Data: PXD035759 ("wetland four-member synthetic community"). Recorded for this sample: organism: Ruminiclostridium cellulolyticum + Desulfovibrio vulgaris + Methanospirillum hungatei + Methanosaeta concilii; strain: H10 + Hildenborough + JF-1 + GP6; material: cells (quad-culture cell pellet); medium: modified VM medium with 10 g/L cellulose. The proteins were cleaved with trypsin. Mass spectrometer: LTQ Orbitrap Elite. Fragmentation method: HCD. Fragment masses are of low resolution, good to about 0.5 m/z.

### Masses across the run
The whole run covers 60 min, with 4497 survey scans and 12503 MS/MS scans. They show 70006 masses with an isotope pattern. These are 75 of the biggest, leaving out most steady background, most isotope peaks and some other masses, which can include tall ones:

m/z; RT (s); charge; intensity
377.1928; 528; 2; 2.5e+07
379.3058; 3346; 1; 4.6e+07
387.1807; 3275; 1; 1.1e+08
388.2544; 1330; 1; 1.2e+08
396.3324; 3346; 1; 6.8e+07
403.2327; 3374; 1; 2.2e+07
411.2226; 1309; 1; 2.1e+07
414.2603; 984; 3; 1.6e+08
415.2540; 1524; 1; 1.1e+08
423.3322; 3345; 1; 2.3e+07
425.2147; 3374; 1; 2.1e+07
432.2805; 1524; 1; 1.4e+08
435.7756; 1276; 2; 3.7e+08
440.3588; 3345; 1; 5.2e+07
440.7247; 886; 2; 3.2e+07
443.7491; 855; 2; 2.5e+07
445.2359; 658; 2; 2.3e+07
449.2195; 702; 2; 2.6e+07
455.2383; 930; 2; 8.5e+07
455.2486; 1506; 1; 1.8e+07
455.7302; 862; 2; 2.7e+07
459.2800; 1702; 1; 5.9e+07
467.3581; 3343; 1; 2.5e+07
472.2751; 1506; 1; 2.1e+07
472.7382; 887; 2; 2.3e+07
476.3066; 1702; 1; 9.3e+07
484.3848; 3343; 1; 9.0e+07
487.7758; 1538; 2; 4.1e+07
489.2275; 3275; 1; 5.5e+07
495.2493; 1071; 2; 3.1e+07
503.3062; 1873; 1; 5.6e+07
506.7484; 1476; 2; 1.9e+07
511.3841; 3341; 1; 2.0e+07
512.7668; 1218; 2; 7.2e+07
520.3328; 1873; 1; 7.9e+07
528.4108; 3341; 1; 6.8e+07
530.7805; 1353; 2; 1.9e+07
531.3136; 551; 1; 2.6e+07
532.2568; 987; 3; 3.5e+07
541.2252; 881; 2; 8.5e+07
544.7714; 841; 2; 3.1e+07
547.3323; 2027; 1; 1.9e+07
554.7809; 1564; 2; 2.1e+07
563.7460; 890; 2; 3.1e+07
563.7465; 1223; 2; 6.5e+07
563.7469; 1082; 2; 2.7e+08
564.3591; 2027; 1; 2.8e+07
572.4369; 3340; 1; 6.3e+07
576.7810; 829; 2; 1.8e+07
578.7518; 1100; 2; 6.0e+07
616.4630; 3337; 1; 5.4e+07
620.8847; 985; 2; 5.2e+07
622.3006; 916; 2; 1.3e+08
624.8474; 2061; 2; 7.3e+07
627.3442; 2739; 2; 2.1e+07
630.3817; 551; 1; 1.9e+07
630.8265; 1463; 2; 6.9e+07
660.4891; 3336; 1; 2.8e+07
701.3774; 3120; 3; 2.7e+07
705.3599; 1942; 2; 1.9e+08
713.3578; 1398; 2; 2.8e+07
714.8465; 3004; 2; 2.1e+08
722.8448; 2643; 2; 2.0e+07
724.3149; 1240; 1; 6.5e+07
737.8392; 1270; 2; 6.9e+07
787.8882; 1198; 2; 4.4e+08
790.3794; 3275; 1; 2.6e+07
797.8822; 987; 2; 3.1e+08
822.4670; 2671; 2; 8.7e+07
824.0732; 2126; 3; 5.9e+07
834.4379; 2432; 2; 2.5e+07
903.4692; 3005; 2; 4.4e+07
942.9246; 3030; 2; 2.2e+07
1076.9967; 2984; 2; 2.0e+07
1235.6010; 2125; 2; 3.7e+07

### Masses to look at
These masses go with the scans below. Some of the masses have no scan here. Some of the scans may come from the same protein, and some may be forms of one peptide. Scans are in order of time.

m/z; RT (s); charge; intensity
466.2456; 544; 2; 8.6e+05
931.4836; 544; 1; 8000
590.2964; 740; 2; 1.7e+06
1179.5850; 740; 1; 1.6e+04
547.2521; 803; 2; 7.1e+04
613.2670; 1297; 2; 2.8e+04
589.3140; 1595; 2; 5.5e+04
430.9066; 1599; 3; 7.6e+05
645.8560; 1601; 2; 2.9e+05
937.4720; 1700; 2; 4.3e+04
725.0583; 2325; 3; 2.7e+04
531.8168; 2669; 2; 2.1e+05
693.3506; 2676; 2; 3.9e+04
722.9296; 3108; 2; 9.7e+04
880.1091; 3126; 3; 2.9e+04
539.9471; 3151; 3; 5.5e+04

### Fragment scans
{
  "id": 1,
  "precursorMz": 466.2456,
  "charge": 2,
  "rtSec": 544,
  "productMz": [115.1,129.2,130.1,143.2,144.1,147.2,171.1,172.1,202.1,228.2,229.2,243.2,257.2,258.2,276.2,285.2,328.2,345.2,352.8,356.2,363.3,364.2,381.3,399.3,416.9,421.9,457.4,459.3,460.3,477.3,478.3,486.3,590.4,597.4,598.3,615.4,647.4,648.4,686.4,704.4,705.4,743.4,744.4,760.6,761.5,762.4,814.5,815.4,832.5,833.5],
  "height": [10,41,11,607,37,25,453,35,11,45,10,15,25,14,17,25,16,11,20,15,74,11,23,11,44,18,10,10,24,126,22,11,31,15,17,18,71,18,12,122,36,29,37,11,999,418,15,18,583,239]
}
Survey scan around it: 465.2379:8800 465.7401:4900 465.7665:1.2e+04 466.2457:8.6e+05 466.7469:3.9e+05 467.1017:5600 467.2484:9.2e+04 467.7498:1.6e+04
Proposed peptide: VAGGGINSEK
Match confidence: firm
From: Serine acetyltransferase (Ccel_3325, B8I158)
Peak identities: y1 (147.2) | y3 (363.3) | y4 (477.3) | y5 (590.4) | y6 (647.4) | y7 (704.4) | y7^2 (352.8) | y8 (761.5) | y8^2 (381.3) | y9 (832.5) | y9^2 (416.9) | b2 (171.1) | b3 (228.2) | b4 (285.2) | y1-18 (129.2) | y4-17 (460.3) | y8-18 (743.4) | y8-17 (744.4) | a2 (143.2) | a4 (257.2) | y3 13C (364.2) | y4 13C (478.3) | y6 13C (648.4) | y7 13C (705.4) | y8 13C (762.4) | y9 13C (833.5)

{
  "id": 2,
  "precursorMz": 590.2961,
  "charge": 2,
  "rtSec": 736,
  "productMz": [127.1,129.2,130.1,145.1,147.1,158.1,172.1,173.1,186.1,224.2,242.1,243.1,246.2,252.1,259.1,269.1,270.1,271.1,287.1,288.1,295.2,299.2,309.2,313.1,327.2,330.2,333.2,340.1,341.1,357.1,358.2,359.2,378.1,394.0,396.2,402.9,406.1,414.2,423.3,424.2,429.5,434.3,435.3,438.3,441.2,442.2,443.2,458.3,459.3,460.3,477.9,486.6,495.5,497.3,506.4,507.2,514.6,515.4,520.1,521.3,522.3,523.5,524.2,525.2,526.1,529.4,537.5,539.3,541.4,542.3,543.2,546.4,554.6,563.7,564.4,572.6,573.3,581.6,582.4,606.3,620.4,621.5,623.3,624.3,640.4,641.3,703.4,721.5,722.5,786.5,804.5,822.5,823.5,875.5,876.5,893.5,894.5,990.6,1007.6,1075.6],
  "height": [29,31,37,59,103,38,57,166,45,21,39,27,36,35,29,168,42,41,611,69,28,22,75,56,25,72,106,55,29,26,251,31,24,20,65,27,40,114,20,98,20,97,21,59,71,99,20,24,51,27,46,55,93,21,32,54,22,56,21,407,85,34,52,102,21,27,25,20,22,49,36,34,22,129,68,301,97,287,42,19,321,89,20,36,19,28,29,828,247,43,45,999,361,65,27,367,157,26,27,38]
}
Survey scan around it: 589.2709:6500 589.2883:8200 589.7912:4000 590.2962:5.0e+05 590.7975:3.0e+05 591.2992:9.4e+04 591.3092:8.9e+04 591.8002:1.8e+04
Proposed peptide: DGNATTVSTSVK
Match confidence: firm
From: S-layer domain protein (Ccel_3019, B8I8X9)
Peak identities: y1 (147.1) | y2 (246.2) | y3 (333.2) | y4 (434.3) | y5 (521.3) | y6 (620.4) | y7 (721.5) | y8 (822.5) | y9 (893.5) | y10 (1007.6) | b2 (173.1) | b3 (287.1) | b4 (358.2) | b5 (459.3) | y1-18 (129.2) | y1-17 (130.1) | y7-18 (703.4) | y8-18 (804.5) | y9-18 (875.5) | y10-17 (990.6) | y10-18^2 (495.5) | b3-18 (269.1) | b4-18 (340.1) | b5-18 (441.2) | b5-17 (442.2) | b6-18 (542.3) | b7-18 (641.3) | a2 (145.1) | a3 (259.1) | a4 (330.2) | p-18^2 (581.6) | b4 13C (359.2) | y4 13C (435.3) | b5-17 13C (443.2) | y5 13C (522.3) | y6 13C (621.5) | y7 13C (722.5) | y8 13C (823.5) | y9 13C (894.5)

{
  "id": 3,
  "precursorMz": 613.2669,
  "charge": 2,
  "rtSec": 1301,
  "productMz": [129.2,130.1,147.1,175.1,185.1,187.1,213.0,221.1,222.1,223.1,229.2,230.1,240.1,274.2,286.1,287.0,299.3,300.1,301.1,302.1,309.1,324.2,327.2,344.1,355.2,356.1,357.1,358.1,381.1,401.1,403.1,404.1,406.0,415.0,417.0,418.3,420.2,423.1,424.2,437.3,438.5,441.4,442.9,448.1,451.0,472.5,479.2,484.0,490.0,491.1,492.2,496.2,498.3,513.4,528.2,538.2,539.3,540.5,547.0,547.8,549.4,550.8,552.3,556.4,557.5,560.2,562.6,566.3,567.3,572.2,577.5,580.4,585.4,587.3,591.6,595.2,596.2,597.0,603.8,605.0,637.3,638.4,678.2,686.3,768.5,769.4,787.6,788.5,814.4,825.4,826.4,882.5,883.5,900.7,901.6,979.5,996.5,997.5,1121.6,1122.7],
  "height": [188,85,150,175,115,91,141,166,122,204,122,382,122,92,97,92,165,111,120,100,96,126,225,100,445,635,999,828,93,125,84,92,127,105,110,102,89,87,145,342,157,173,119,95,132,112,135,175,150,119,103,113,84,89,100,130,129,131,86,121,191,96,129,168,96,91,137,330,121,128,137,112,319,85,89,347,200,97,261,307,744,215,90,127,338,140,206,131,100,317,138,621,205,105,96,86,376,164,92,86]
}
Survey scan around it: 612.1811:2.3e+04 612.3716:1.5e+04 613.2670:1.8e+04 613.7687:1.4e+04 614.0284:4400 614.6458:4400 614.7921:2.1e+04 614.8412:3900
Proposed peptide: DNNGGMAEYVR
Match confidence: firm
From: Alcohol dehydrogenase GroES domain protein (Ccel_3224, B8I0V8)
Peak identities: y1 (175.1) | y2 (274.2) | y3 (437.3) | y4 (566.3) | y5 (637.3) | y6 (768.5) | y7 (825.4) | y8 (882.5) | y9 (996.5) | b2 (230.1) | b3 (344.1) | b4 (401.1) | y9-17 (979.5) | b3-17 (327.2) | y4 13C (567.3) | y5 13C (638.4) | y6 13C (769.4) | y7 13C (826.4) | y8 13C (883.5) | y9 13C (997.5)

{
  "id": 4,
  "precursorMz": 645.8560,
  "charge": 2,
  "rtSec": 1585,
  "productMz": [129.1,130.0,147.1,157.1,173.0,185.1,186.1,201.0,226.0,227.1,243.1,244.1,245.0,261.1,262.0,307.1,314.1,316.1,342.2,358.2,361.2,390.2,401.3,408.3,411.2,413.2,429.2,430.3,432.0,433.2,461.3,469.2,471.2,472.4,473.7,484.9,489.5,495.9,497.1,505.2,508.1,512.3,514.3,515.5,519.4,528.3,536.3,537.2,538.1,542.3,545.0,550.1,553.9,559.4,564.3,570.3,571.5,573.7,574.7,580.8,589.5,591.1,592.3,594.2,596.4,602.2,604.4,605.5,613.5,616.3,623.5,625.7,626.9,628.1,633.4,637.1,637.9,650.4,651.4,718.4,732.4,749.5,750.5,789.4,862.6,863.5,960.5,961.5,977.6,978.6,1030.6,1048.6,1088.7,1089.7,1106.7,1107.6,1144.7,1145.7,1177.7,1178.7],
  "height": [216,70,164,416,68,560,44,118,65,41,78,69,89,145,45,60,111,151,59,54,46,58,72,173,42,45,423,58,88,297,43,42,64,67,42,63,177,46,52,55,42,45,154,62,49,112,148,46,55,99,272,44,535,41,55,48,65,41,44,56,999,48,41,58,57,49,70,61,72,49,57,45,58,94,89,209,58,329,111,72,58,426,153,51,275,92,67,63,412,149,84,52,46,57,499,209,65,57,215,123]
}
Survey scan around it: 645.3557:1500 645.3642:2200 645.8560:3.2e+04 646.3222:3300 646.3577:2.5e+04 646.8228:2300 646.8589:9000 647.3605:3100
Proposed peptide: IAEDIVNKFNK
Match confidence: firm
From: Arginine repressor (argR, B8I3A2)
Peak identities: y1 (147.1) | y2 (261.1) | y3 (408.3) | y4 (536.3) | y5 (650.4) | y6 (749.5) | y7 (862.6) | y7^2 (432.0) | y8 (977.6) | y8^2 (489.5) | y9 (1106.7) | y9^2 (553.9) | y10 (1177.7) | y10^2 (589.5) | b2 (185.1) | b3 (314.1) | b4 (429.2) | b5 (542.3) | b9 (1030.6) | b10 (1144.7) | y1-18 (129.1) | y2-18 (243.1) | y3-18 (390.2) | y4-17 (519.4) | y5-17 (633.4) | y6-17 (732.4) | y8-17 (960.5) | y9-18 (1088.7) | y9-17 (1089.7) | y9-18^2 (545.0) | b4-18 (411.2) | a2 (157.1) | a4 (401.3) | a5 (514.3) | p-18^2 (637.1) | b4 13C (430.3) | y4 13C (537.2) | y5 13C (651.4) | y6 13C (750.5) | y7 13C (863.5) | y8 13C (978.6) | y9 13C (1107.6) | b10 13C (1145.7) | y10 13C (1178.7)

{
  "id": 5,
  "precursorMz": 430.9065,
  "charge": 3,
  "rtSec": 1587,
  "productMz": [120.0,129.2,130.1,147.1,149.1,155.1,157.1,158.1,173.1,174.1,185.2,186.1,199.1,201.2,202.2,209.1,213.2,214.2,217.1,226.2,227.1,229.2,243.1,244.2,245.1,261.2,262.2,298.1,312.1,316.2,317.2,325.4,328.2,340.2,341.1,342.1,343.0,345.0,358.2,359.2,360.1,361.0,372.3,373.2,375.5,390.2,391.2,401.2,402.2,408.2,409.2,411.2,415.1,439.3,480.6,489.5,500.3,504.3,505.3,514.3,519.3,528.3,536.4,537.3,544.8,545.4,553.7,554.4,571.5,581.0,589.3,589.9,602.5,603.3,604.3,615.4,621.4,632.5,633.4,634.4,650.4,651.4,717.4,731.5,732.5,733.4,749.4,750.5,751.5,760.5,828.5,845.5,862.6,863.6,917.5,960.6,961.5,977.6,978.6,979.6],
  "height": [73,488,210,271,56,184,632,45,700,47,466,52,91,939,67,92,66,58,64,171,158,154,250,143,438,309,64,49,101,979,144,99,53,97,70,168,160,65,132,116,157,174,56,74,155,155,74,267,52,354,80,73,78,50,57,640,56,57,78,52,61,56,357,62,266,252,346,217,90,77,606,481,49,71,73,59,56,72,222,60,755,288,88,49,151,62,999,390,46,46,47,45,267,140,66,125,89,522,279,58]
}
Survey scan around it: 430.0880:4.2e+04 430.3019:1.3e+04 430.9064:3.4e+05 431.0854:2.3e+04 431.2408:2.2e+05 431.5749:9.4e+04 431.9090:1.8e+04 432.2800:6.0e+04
The same neutral mass as scan 4, at another charge and at about the same time. Recurring here: that scan's y4, y5, y6, y7, y8, y8^2, y9^2 and y10^2.
Proposed peptide: IAEDIVNKFNK
Match confidence: firm
From: Arginine repressor (argR, B8I3A2)
Peak identities: y1 (147.1) | y2 (261.2) | y3 (408.2) | y4 (536.4) | y5 (650.4) | y6 (749.4) | y6^2 (375.5) | y7 (862.6) | y8 (977.6) | y8^2 (489.5) | y9^2 (553.7) | y10^2 (589.3) | b2 (185.2) | y1-18 (129.2) | y2-18 (243.1) | y3-18 (390.2) | y4-17 (519.3) | y5-17 (633.4) | y6-17 (732.5) | y8-17 (960.6) | y9-18^2 (544.8) | b4-18 (411.2) | a2 (157.1) | a4 (401.2) | immonium F (120.0) | y3 13C (409.2) | y4 13C (537.3) | y5-17 13C (634.4) | y5 13C (651.4) | y6-17 13C (733.4) | y6 13C (750.5) | y7 13C (863.6) | y8-17 13C (961.5) | y8 13C (978.6)

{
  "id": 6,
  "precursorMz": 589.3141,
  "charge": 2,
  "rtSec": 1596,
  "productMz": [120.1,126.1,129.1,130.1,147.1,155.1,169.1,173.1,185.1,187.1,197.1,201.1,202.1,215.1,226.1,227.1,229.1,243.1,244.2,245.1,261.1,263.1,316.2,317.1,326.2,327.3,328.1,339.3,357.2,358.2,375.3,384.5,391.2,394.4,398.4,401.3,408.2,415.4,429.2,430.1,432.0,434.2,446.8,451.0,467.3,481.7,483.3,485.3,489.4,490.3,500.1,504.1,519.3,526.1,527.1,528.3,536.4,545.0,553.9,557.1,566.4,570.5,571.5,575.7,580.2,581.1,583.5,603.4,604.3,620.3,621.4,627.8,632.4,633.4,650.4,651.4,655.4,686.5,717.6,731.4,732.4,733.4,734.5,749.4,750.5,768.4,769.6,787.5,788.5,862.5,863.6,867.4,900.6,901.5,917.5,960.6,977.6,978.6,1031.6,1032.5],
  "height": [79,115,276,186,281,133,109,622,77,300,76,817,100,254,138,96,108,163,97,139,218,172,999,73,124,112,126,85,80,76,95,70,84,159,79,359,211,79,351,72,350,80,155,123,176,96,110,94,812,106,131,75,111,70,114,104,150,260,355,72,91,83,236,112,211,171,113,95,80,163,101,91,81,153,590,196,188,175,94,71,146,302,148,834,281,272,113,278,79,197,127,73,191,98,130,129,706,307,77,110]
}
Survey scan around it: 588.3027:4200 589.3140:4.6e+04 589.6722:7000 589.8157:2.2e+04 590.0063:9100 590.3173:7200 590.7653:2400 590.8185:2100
Compared with scan 4, the neutral mass is about 113.08 Da lighter. Shared peaks include scan 4's y4, y5, y6, y7, y7^2, y8, y8^2 and y9^2. Shifted by that mass: scan 4's b3 to 201.1 (b2 here), b4 to 316.2 (b3 here), b5 to 429.2 (b4 here), b9 to 917.5 (b8 here), b10 to 1031.6 (b9 here).
Proposed peptide: AEDIVNKFNK
Match confidence: firm
From: Arginine repressor (argR, B8I3A2)
Peak identities: y1 (147.1) | y2 (261.1) | y3 (408.2) | y4 (536.4) | y5 (650.4) | y6 (749.4) | y6^2 (375.3) | y7 (862.5) | y7^2 (432.0) | y8 (977.6) | y8^2 (489.4) | y9^2 (553.9) | b2 (201.1) | b3 (316.2) | b4 (429.2) | b8 (917.5) | b9 (1031.6) | y1-18 (129.1) | y3-17 (391.2) | y4-17 (519.3) | y5-17 (633.4) | y6-18 (731.4) | y6-17 (732.4) | y8-17 (960.6) | a2 (173.1) | immonium F (120.1) | b4 13C (430.1) | y5 13C (651.4) | y6 13C (750.5) | y7 13C (863.6) | y8 13C (978.6)

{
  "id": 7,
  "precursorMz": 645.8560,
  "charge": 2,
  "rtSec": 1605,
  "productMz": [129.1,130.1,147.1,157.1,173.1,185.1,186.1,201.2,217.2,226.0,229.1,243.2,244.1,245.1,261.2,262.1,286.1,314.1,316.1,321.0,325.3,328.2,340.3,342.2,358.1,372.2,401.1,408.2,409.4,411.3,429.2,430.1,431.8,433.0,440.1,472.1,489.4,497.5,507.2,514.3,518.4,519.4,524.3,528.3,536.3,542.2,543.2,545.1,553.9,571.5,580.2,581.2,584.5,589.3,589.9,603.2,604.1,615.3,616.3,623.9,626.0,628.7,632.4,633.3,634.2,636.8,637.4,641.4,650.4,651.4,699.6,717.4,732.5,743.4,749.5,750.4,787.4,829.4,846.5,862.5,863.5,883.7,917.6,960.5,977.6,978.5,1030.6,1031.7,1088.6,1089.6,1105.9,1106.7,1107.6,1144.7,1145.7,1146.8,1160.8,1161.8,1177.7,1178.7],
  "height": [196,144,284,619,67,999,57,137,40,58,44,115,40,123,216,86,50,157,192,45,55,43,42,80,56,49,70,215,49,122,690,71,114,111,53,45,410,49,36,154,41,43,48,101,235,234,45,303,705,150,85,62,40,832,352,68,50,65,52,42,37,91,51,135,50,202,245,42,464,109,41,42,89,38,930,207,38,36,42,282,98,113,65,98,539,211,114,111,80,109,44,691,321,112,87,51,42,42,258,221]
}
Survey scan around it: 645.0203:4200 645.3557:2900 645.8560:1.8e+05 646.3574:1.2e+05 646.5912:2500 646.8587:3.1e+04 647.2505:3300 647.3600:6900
The same precursor as scan 4 and at about the same time. Recurring here: that scan's y7, y7^2, y8, y8^2, y9, y9^2, y10 and y10^2.
Proposed peptide: IAEDIVNKFNK
Match confidence: firm
From: Arginine repressor (argR, B8I3A2)
Peak identities: y1 (147.1) | y2 (261.2) | y3 (408.2) | y4 (536.3) | y5 (650.4) | y6 (749.5) | y7 (862.5) | y7^2 (431.8) | y8 (977.6) | y8^2 (489.4) | y9 (1106.7) | y9^2 (553.9) | y10 (1177.7) | y10^2 (589.3) | b2 (185.1) | b3 (314.1) | b4 (429.2) | b5 (542.2) | b6 (641.4) | b9 (1030.6) | b10 (1144.7) | y1-18 (129.1) | y2-18 (243.2) | y4-18 (518.4) | y4-17 (519.4) | y5-18 (632.4) | y8-17 (960.5) | y9-18 (1088.6) | y9-17 (1089.6) | b4-18 (411.3) | b5-18 (524.3) | a2 (157.1) | a3 (286.1) | a4 (401.1) | a5 (514.3) | p-18^2 (636.8) | y3 13C (409.4) | b4 13C (430.1) | b5 13C (543.2) | y5 13C (651.4) | y6 13C (750.4) | y7 13C (863.5) | y8 13C (978.5) | y9 13C (1107.6) | b10 13C (1145.7) | y10 13C (1178.7)

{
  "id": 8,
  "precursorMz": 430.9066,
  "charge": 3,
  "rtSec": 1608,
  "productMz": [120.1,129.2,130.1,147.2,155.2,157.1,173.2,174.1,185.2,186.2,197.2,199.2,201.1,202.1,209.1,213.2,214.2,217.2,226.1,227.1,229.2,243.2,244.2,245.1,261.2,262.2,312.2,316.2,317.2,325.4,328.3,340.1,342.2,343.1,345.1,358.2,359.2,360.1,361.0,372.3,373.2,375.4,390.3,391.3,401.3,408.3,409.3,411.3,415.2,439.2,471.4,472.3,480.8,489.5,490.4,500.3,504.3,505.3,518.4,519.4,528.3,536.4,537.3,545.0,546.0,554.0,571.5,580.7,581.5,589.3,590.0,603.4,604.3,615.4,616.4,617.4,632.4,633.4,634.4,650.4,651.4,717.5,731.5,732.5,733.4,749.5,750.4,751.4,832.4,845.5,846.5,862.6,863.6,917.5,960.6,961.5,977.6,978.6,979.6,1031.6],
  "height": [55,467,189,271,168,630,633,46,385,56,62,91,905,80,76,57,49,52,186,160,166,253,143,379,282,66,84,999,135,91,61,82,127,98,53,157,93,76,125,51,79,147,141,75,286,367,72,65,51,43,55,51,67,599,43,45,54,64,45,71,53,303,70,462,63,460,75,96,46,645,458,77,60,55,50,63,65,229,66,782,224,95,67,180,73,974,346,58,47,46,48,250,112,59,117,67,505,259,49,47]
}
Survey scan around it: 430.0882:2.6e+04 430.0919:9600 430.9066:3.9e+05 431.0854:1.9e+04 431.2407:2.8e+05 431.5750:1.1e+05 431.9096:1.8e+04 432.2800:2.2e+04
Same precursor as scan 5 and at about the same time. Shared peaks include scan 5's y5, y6, y6^2, y7, y8, y8^2, y9^2 and y10^2.
Proposed peptide: IAEDIVNKFNK
Match confidence: firm
From: Arginine repressor (argR, B8I3A2)
Peak identities: y1 (147.2) | y2 (261.2) | y3 (408.3) | y4 (536.4) | y5 (650.4) | y6 (749.5) | y6^2 (375.4) | y7 (862.6) | y8 (977.6) | y8^2 (489.5) | y9^2 (554.0) | y10^2 (589.3) | b2 (185.2) | y1-18 (129.2) | y2-18 (243.2) | y3-18 (390.3) | y4-18 (518.4) | y4-17 (519.4) | y5-17 (633.4) | y6-17 (732.5) | y8-17 (960.6) | b4-18 (411.3) | a2 (157.1) | a4 (401.3) | immonium F (120.1) | y3 13C (409.3) | y4 13C (537.3) | y5-17 13C (634.4) | y5 13C (651.4) | y6-17 13C (733.4) | y6 13C (750.4) | y7 13C (863.6) | y8-17 13C (961.5) | y8 13C (978.6)

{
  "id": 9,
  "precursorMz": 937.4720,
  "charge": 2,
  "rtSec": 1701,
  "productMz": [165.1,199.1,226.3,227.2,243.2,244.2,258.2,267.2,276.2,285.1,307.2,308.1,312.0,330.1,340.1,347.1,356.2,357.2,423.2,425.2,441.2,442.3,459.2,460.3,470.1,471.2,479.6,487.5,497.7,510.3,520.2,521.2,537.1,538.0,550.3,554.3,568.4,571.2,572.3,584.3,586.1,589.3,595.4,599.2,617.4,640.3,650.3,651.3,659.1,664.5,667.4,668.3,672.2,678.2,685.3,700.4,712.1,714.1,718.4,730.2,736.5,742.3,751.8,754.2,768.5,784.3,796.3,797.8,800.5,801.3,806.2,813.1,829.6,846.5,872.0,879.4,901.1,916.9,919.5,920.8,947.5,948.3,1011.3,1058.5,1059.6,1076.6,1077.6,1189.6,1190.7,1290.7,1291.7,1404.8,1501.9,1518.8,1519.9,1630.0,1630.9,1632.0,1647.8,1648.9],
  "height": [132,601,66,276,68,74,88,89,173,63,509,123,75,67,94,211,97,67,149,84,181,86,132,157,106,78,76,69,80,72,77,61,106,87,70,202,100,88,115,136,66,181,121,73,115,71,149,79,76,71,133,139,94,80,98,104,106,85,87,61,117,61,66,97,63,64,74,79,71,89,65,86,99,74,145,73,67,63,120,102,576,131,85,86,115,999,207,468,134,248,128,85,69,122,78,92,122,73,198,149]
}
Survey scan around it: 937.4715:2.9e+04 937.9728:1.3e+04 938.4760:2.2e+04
Proposed peptide: IIENNTIETQEELAEK
Match confidence: firm
From: Arginine repressor (argR, B8I3A2)
Peak identities: y2 (276.2) | y3 (347.1) | y4 (460.3) | y5 (589.3) | y6 (718.4) | y7 (846.5) | y8 (947.5) | y9 (1076.6) | y10 (1189.6) | y10^2 (595.4) | y11 (1290.7) | y12 (1404.8) | y13 (1518.8) | y14 (1647.8) | b2 (227.2) | b3 (356.2) | b5 (584.3) | b6 (685.3) | y2-18 (258.2) | y3-17 (330.1) | y5-17 (572.3) | y6-18 (700.4) | y9-18 (1058.5) | y9-17 (1059.6) | y13-17 (1501.9) | b6-18 (667.4) | b6-17 (668.3) | a2 (199.1) | y8 13C (948.3) | y9 13C (1077.6) | y10 13C (1190.7) | y11 13C (1291.7) | y13 13C (1519.9) | y14 13C (1648.9)

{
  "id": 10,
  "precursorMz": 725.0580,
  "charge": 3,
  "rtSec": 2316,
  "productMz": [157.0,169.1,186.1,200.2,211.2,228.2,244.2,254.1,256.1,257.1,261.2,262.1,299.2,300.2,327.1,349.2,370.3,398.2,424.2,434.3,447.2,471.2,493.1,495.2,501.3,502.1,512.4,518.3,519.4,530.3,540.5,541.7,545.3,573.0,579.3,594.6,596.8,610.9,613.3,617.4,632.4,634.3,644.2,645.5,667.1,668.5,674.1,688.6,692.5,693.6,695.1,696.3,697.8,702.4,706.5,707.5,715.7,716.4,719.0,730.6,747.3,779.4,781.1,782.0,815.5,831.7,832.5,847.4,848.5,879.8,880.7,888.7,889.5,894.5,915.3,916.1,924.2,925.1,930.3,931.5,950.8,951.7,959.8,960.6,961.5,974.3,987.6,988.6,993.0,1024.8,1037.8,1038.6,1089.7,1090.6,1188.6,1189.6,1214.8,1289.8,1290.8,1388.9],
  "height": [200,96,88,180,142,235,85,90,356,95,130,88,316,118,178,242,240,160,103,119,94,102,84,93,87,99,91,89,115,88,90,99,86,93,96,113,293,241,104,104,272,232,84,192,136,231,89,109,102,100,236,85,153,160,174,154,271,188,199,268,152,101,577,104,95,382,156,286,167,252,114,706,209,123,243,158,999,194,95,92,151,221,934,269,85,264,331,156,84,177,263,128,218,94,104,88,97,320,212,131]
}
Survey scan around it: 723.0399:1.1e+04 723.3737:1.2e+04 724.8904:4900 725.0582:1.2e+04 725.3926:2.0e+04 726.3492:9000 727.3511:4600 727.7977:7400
Proposed peptide: VGVAANTTAVTVEIPRDAFNK
Match confidence: firm
From: S-layer domain protein (Ccel_3019, B8I8X9)
Peak identities: y2 (261.2) | y7 (847.4) | y9 (1089.7) | y10 (1188.6) | y11 (1289.8) | y11^2 (645.5) | y12 (1388.9) | y12^2 (695.1) | y13^2 (730.6) | y14^2 (781.1) | y15^2 (831.7) | y16^2 (888.7) | y17^2 (924.2) | y18^2 (959.8) | y20^2 (1037.8) | b2 (157.0) | b3 (256.1) | b4 (327.1) | b5 (398.2) | b6 (512.4) | b7 (613.3) | y2-17 (244.2) | a3 (228.2) | a4 (299.2) | y7 13C (848.5) | y9 13C (1090.6) | y10 13C (1189.6) | y11 13C (1290.8)

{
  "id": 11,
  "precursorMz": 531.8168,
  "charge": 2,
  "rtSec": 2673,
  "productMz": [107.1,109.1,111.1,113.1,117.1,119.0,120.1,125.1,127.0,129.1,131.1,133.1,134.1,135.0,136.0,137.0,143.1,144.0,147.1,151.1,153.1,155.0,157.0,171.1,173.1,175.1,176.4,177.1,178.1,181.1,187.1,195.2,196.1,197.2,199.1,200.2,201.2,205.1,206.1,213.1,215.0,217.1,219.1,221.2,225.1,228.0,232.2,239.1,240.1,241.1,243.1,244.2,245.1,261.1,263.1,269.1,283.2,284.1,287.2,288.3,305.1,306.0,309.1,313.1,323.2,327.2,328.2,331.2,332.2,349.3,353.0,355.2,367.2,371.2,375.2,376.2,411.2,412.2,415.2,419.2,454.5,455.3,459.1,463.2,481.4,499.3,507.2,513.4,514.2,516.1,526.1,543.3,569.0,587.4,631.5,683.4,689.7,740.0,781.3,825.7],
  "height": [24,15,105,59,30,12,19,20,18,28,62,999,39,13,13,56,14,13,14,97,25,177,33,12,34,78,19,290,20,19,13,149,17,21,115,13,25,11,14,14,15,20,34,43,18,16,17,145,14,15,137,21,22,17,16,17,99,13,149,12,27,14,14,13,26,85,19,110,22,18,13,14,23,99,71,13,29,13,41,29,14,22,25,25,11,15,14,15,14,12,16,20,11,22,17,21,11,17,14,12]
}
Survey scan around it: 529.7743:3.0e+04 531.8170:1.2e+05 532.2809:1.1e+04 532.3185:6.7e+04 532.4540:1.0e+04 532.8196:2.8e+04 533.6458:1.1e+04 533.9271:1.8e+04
Proposed peptide: not identified

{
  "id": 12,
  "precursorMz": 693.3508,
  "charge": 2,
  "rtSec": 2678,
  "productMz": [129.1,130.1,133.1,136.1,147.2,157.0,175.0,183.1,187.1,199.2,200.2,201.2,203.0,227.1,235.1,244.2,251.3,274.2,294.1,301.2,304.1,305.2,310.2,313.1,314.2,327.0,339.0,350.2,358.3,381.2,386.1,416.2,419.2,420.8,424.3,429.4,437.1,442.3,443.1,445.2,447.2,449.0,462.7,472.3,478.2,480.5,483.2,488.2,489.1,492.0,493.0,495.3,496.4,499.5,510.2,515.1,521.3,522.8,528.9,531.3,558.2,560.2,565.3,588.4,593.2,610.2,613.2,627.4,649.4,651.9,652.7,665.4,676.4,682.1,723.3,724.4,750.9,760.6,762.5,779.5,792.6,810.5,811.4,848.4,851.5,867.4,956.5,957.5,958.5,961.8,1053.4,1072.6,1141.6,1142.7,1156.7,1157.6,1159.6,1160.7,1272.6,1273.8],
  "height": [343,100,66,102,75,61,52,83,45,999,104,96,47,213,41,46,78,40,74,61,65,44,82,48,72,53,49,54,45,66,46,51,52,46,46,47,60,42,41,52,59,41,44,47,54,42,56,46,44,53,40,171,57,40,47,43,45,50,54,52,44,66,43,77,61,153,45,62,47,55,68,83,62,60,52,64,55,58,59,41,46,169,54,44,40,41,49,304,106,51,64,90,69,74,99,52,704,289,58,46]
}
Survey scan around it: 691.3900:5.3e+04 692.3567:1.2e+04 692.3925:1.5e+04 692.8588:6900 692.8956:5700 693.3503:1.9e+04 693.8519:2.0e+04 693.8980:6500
Proposed peptide: no peptide assigned

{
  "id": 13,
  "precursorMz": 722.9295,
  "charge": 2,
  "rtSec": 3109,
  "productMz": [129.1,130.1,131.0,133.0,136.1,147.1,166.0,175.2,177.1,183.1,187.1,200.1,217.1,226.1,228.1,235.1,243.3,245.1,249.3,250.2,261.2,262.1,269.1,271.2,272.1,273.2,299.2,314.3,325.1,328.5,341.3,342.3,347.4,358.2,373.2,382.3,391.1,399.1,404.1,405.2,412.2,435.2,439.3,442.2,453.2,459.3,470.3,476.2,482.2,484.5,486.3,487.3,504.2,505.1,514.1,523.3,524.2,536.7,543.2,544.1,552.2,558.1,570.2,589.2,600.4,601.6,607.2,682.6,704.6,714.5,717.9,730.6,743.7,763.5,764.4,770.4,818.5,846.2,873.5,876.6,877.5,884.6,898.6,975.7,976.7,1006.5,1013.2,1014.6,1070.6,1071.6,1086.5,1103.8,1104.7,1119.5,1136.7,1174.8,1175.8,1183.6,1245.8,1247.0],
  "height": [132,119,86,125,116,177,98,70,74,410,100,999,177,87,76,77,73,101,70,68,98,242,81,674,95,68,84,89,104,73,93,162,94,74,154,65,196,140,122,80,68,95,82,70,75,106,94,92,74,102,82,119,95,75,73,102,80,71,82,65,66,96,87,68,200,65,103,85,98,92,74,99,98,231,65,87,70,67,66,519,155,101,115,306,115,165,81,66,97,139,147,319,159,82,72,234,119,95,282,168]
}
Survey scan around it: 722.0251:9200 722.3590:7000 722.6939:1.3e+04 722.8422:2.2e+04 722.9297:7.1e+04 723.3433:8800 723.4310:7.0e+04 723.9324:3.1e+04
Proposed peptide: AQAAQVLYNLLLK
Match confidence: firm
From: S-layer domain protein (Ccel_3019, B8I8X9)
Peak identities: y1 (147.1) | y3 (373.2) | y4 (486.3) | y5 (600.4) | y6 (763.5) | y6^2 (382.3) | y7 (876.6) | y8 (975.7) | y9 (1103.8) | y10 (1174.8) | y11 (1245.8) | b2 (200.1) | b3 (271.2) | b4 (342.3) | b5 (470.3) | b7 (682.6) | y1-18 (129.1) | b2-17 (183.1) | b4-17 (325.1) | b5-17 (453.2) | a4 (314.3) | a5 (442.2) | immonium Y (136.1) | y6 13C (764.4) | y7 13C (877.5) | y8 13C (976.7) | y9 13C (1104.7) | y10 13C (1175.8) | y11 13C (1247.0)

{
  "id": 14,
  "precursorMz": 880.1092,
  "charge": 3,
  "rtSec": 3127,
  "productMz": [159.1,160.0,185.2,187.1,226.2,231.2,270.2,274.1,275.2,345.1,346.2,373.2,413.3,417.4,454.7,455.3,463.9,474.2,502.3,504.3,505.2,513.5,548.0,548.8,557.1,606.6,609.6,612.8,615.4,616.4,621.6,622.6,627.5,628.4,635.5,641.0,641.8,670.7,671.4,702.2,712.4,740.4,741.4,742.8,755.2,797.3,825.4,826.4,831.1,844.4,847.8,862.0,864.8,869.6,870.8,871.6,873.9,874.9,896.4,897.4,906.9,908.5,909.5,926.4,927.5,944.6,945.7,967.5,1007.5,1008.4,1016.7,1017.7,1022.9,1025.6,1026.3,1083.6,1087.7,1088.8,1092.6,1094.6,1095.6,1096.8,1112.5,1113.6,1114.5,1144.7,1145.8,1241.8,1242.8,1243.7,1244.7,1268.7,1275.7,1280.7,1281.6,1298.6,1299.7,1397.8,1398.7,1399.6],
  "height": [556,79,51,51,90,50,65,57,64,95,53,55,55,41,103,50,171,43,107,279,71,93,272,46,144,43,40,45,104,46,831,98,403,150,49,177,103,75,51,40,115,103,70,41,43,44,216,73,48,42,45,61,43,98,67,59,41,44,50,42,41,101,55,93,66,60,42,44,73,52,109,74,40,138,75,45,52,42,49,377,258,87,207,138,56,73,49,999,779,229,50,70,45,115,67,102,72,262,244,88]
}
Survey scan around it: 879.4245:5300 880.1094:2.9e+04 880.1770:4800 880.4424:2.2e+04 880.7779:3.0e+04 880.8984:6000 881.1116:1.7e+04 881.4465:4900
Proposed peptide: HGADESDITVSWVPGAFEIPIAAQK
Match confidence: firm
From: 6,7-dimethyl-8-ribityllumazine synthase (ribH, B8I3K7)
Peak identities: y2 (275.2) | y4 (417.4) | y6 (627.5) | y7 (740.4) | y8 (869.6) | y9 (1016.7) | y10 (1087.7) | y11 (1144.7) | y12 (1241.8) | y12^2 (621.6) | b7 (712.4) | b8 (825.4) | b9 (926.4) | b9^2 (463.9) | b10 (1025.6) | b10^2 (513.5) | b11 (1112.5) | b11^2 (557.1) | b12 (1298.6) | b13 (1397.8) | b9-18 (908.5) | b11-18 (1094.6) | b12-18 (1280.7) | b12-18^2 (641.0) | immonium W (159.1) | y6 13C (628.4) | b8 13C (826.4) | y8 13C (870.8) | b9-18 13C (909.5) | b9 13C (927.5) | y9 13C (1017.7) | y10 13C (1088.8) | b11-18 13C (1095.6) | b11 13C (1113.6) | y11 13C (1145.8) | y12 13C (1242.8) | b12-18 13C (1281.6) | b12 13C (1299.7) | b13 13C (1398.7)

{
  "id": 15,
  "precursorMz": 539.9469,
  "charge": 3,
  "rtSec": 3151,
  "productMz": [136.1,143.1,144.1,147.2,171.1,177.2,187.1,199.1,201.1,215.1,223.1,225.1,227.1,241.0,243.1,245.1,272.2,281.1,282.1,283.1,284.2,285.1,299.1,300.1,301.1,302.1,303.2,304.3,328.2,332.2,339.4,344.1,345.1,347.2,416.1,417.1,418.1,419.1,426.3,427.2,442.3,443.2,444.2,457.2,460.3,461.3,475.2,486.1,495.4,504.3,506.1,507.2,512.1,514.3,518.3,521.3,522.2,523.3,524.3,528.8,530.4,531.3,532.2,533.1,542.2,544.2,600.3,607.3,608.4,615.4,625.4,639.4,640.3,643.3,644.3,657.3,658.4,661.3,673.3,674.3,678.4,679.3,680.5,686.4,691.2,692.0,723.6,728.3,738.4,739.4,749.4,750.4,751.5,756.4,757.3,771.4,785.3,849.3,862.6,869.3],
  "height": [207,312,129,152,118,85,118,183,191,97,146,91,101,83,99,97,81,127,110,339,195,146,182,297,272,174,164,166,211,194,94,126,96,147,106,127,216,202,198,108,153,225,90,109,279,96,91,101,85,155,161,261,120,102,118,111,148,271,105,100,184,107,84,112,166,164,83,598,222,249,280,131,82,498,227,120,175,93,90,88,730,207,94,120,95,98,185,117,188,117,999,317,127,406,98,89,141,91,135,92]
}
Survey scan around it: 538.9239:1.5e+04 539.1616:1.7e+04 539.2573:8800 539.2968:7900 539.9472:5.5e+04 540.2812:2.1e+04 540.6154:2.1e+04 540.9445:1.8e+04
Proposed peptide: no confident match

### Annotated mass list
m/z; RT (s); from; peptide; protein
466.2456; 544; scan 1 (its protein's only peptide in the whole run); VAGGGINSEK; Serine acetyltransferase (B8I158) (rests on one peptide)
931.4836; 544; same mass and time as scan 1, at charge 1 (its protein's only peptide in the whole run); VAGGGINSEK; Serine acetyltransferase (B8I158) (rests on one peptide)
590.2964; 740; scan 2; DGNATTVSTSVK; S-layer domain protein (B8I8X9)
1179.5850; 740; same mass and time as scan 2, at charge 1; DGNATTVSTSVK; S-layer domain protein (B8I8X9)
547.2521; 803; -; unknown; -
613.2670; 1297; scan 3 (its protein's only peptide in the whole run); DNNGGMAEYVR; Alcohol dehydrogenase GroES domain protein (B8I0V8) (rests on one peptide)
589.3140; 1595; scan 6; AEDIVNKFNK; argR
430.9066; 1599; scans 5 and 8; IAEDIVNKFNK; argR
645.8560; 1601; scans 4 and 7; IAEDIVNKFNK; argR
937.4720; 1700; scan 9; IIENNTIETQEELAEK; argR
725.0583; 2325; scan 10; VGVAANTTAVTVEIPRDAFNK; S-layer domain protein (B8I8X9)
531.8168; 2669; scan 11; unknown; -
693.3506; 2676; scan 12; unknown; -
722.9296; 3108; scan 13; AQAAQVLYNLLLK; S-layer domain protein (B8I8X9)
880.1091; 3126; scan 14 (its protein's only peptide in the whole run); HGADESDITVSWVPGAFEIPIAAQK; ribH (rests on one peptide)
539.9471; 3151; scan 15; unknown; -

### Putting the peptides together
- Scans 2, 10 and 13: 3 peptides of S-layer domain protein (Ccel_3019, B8I8X9). These scans cover residues 215-226, 268-288 and 597-609 of its 609 residues.
- Scans 4, 5, 6, 7, 8 and 9: 3 peptides of Arginine repressor (argR, B8I3A2). These scans cover residues 12-27 and 136-146 of its 150 residues.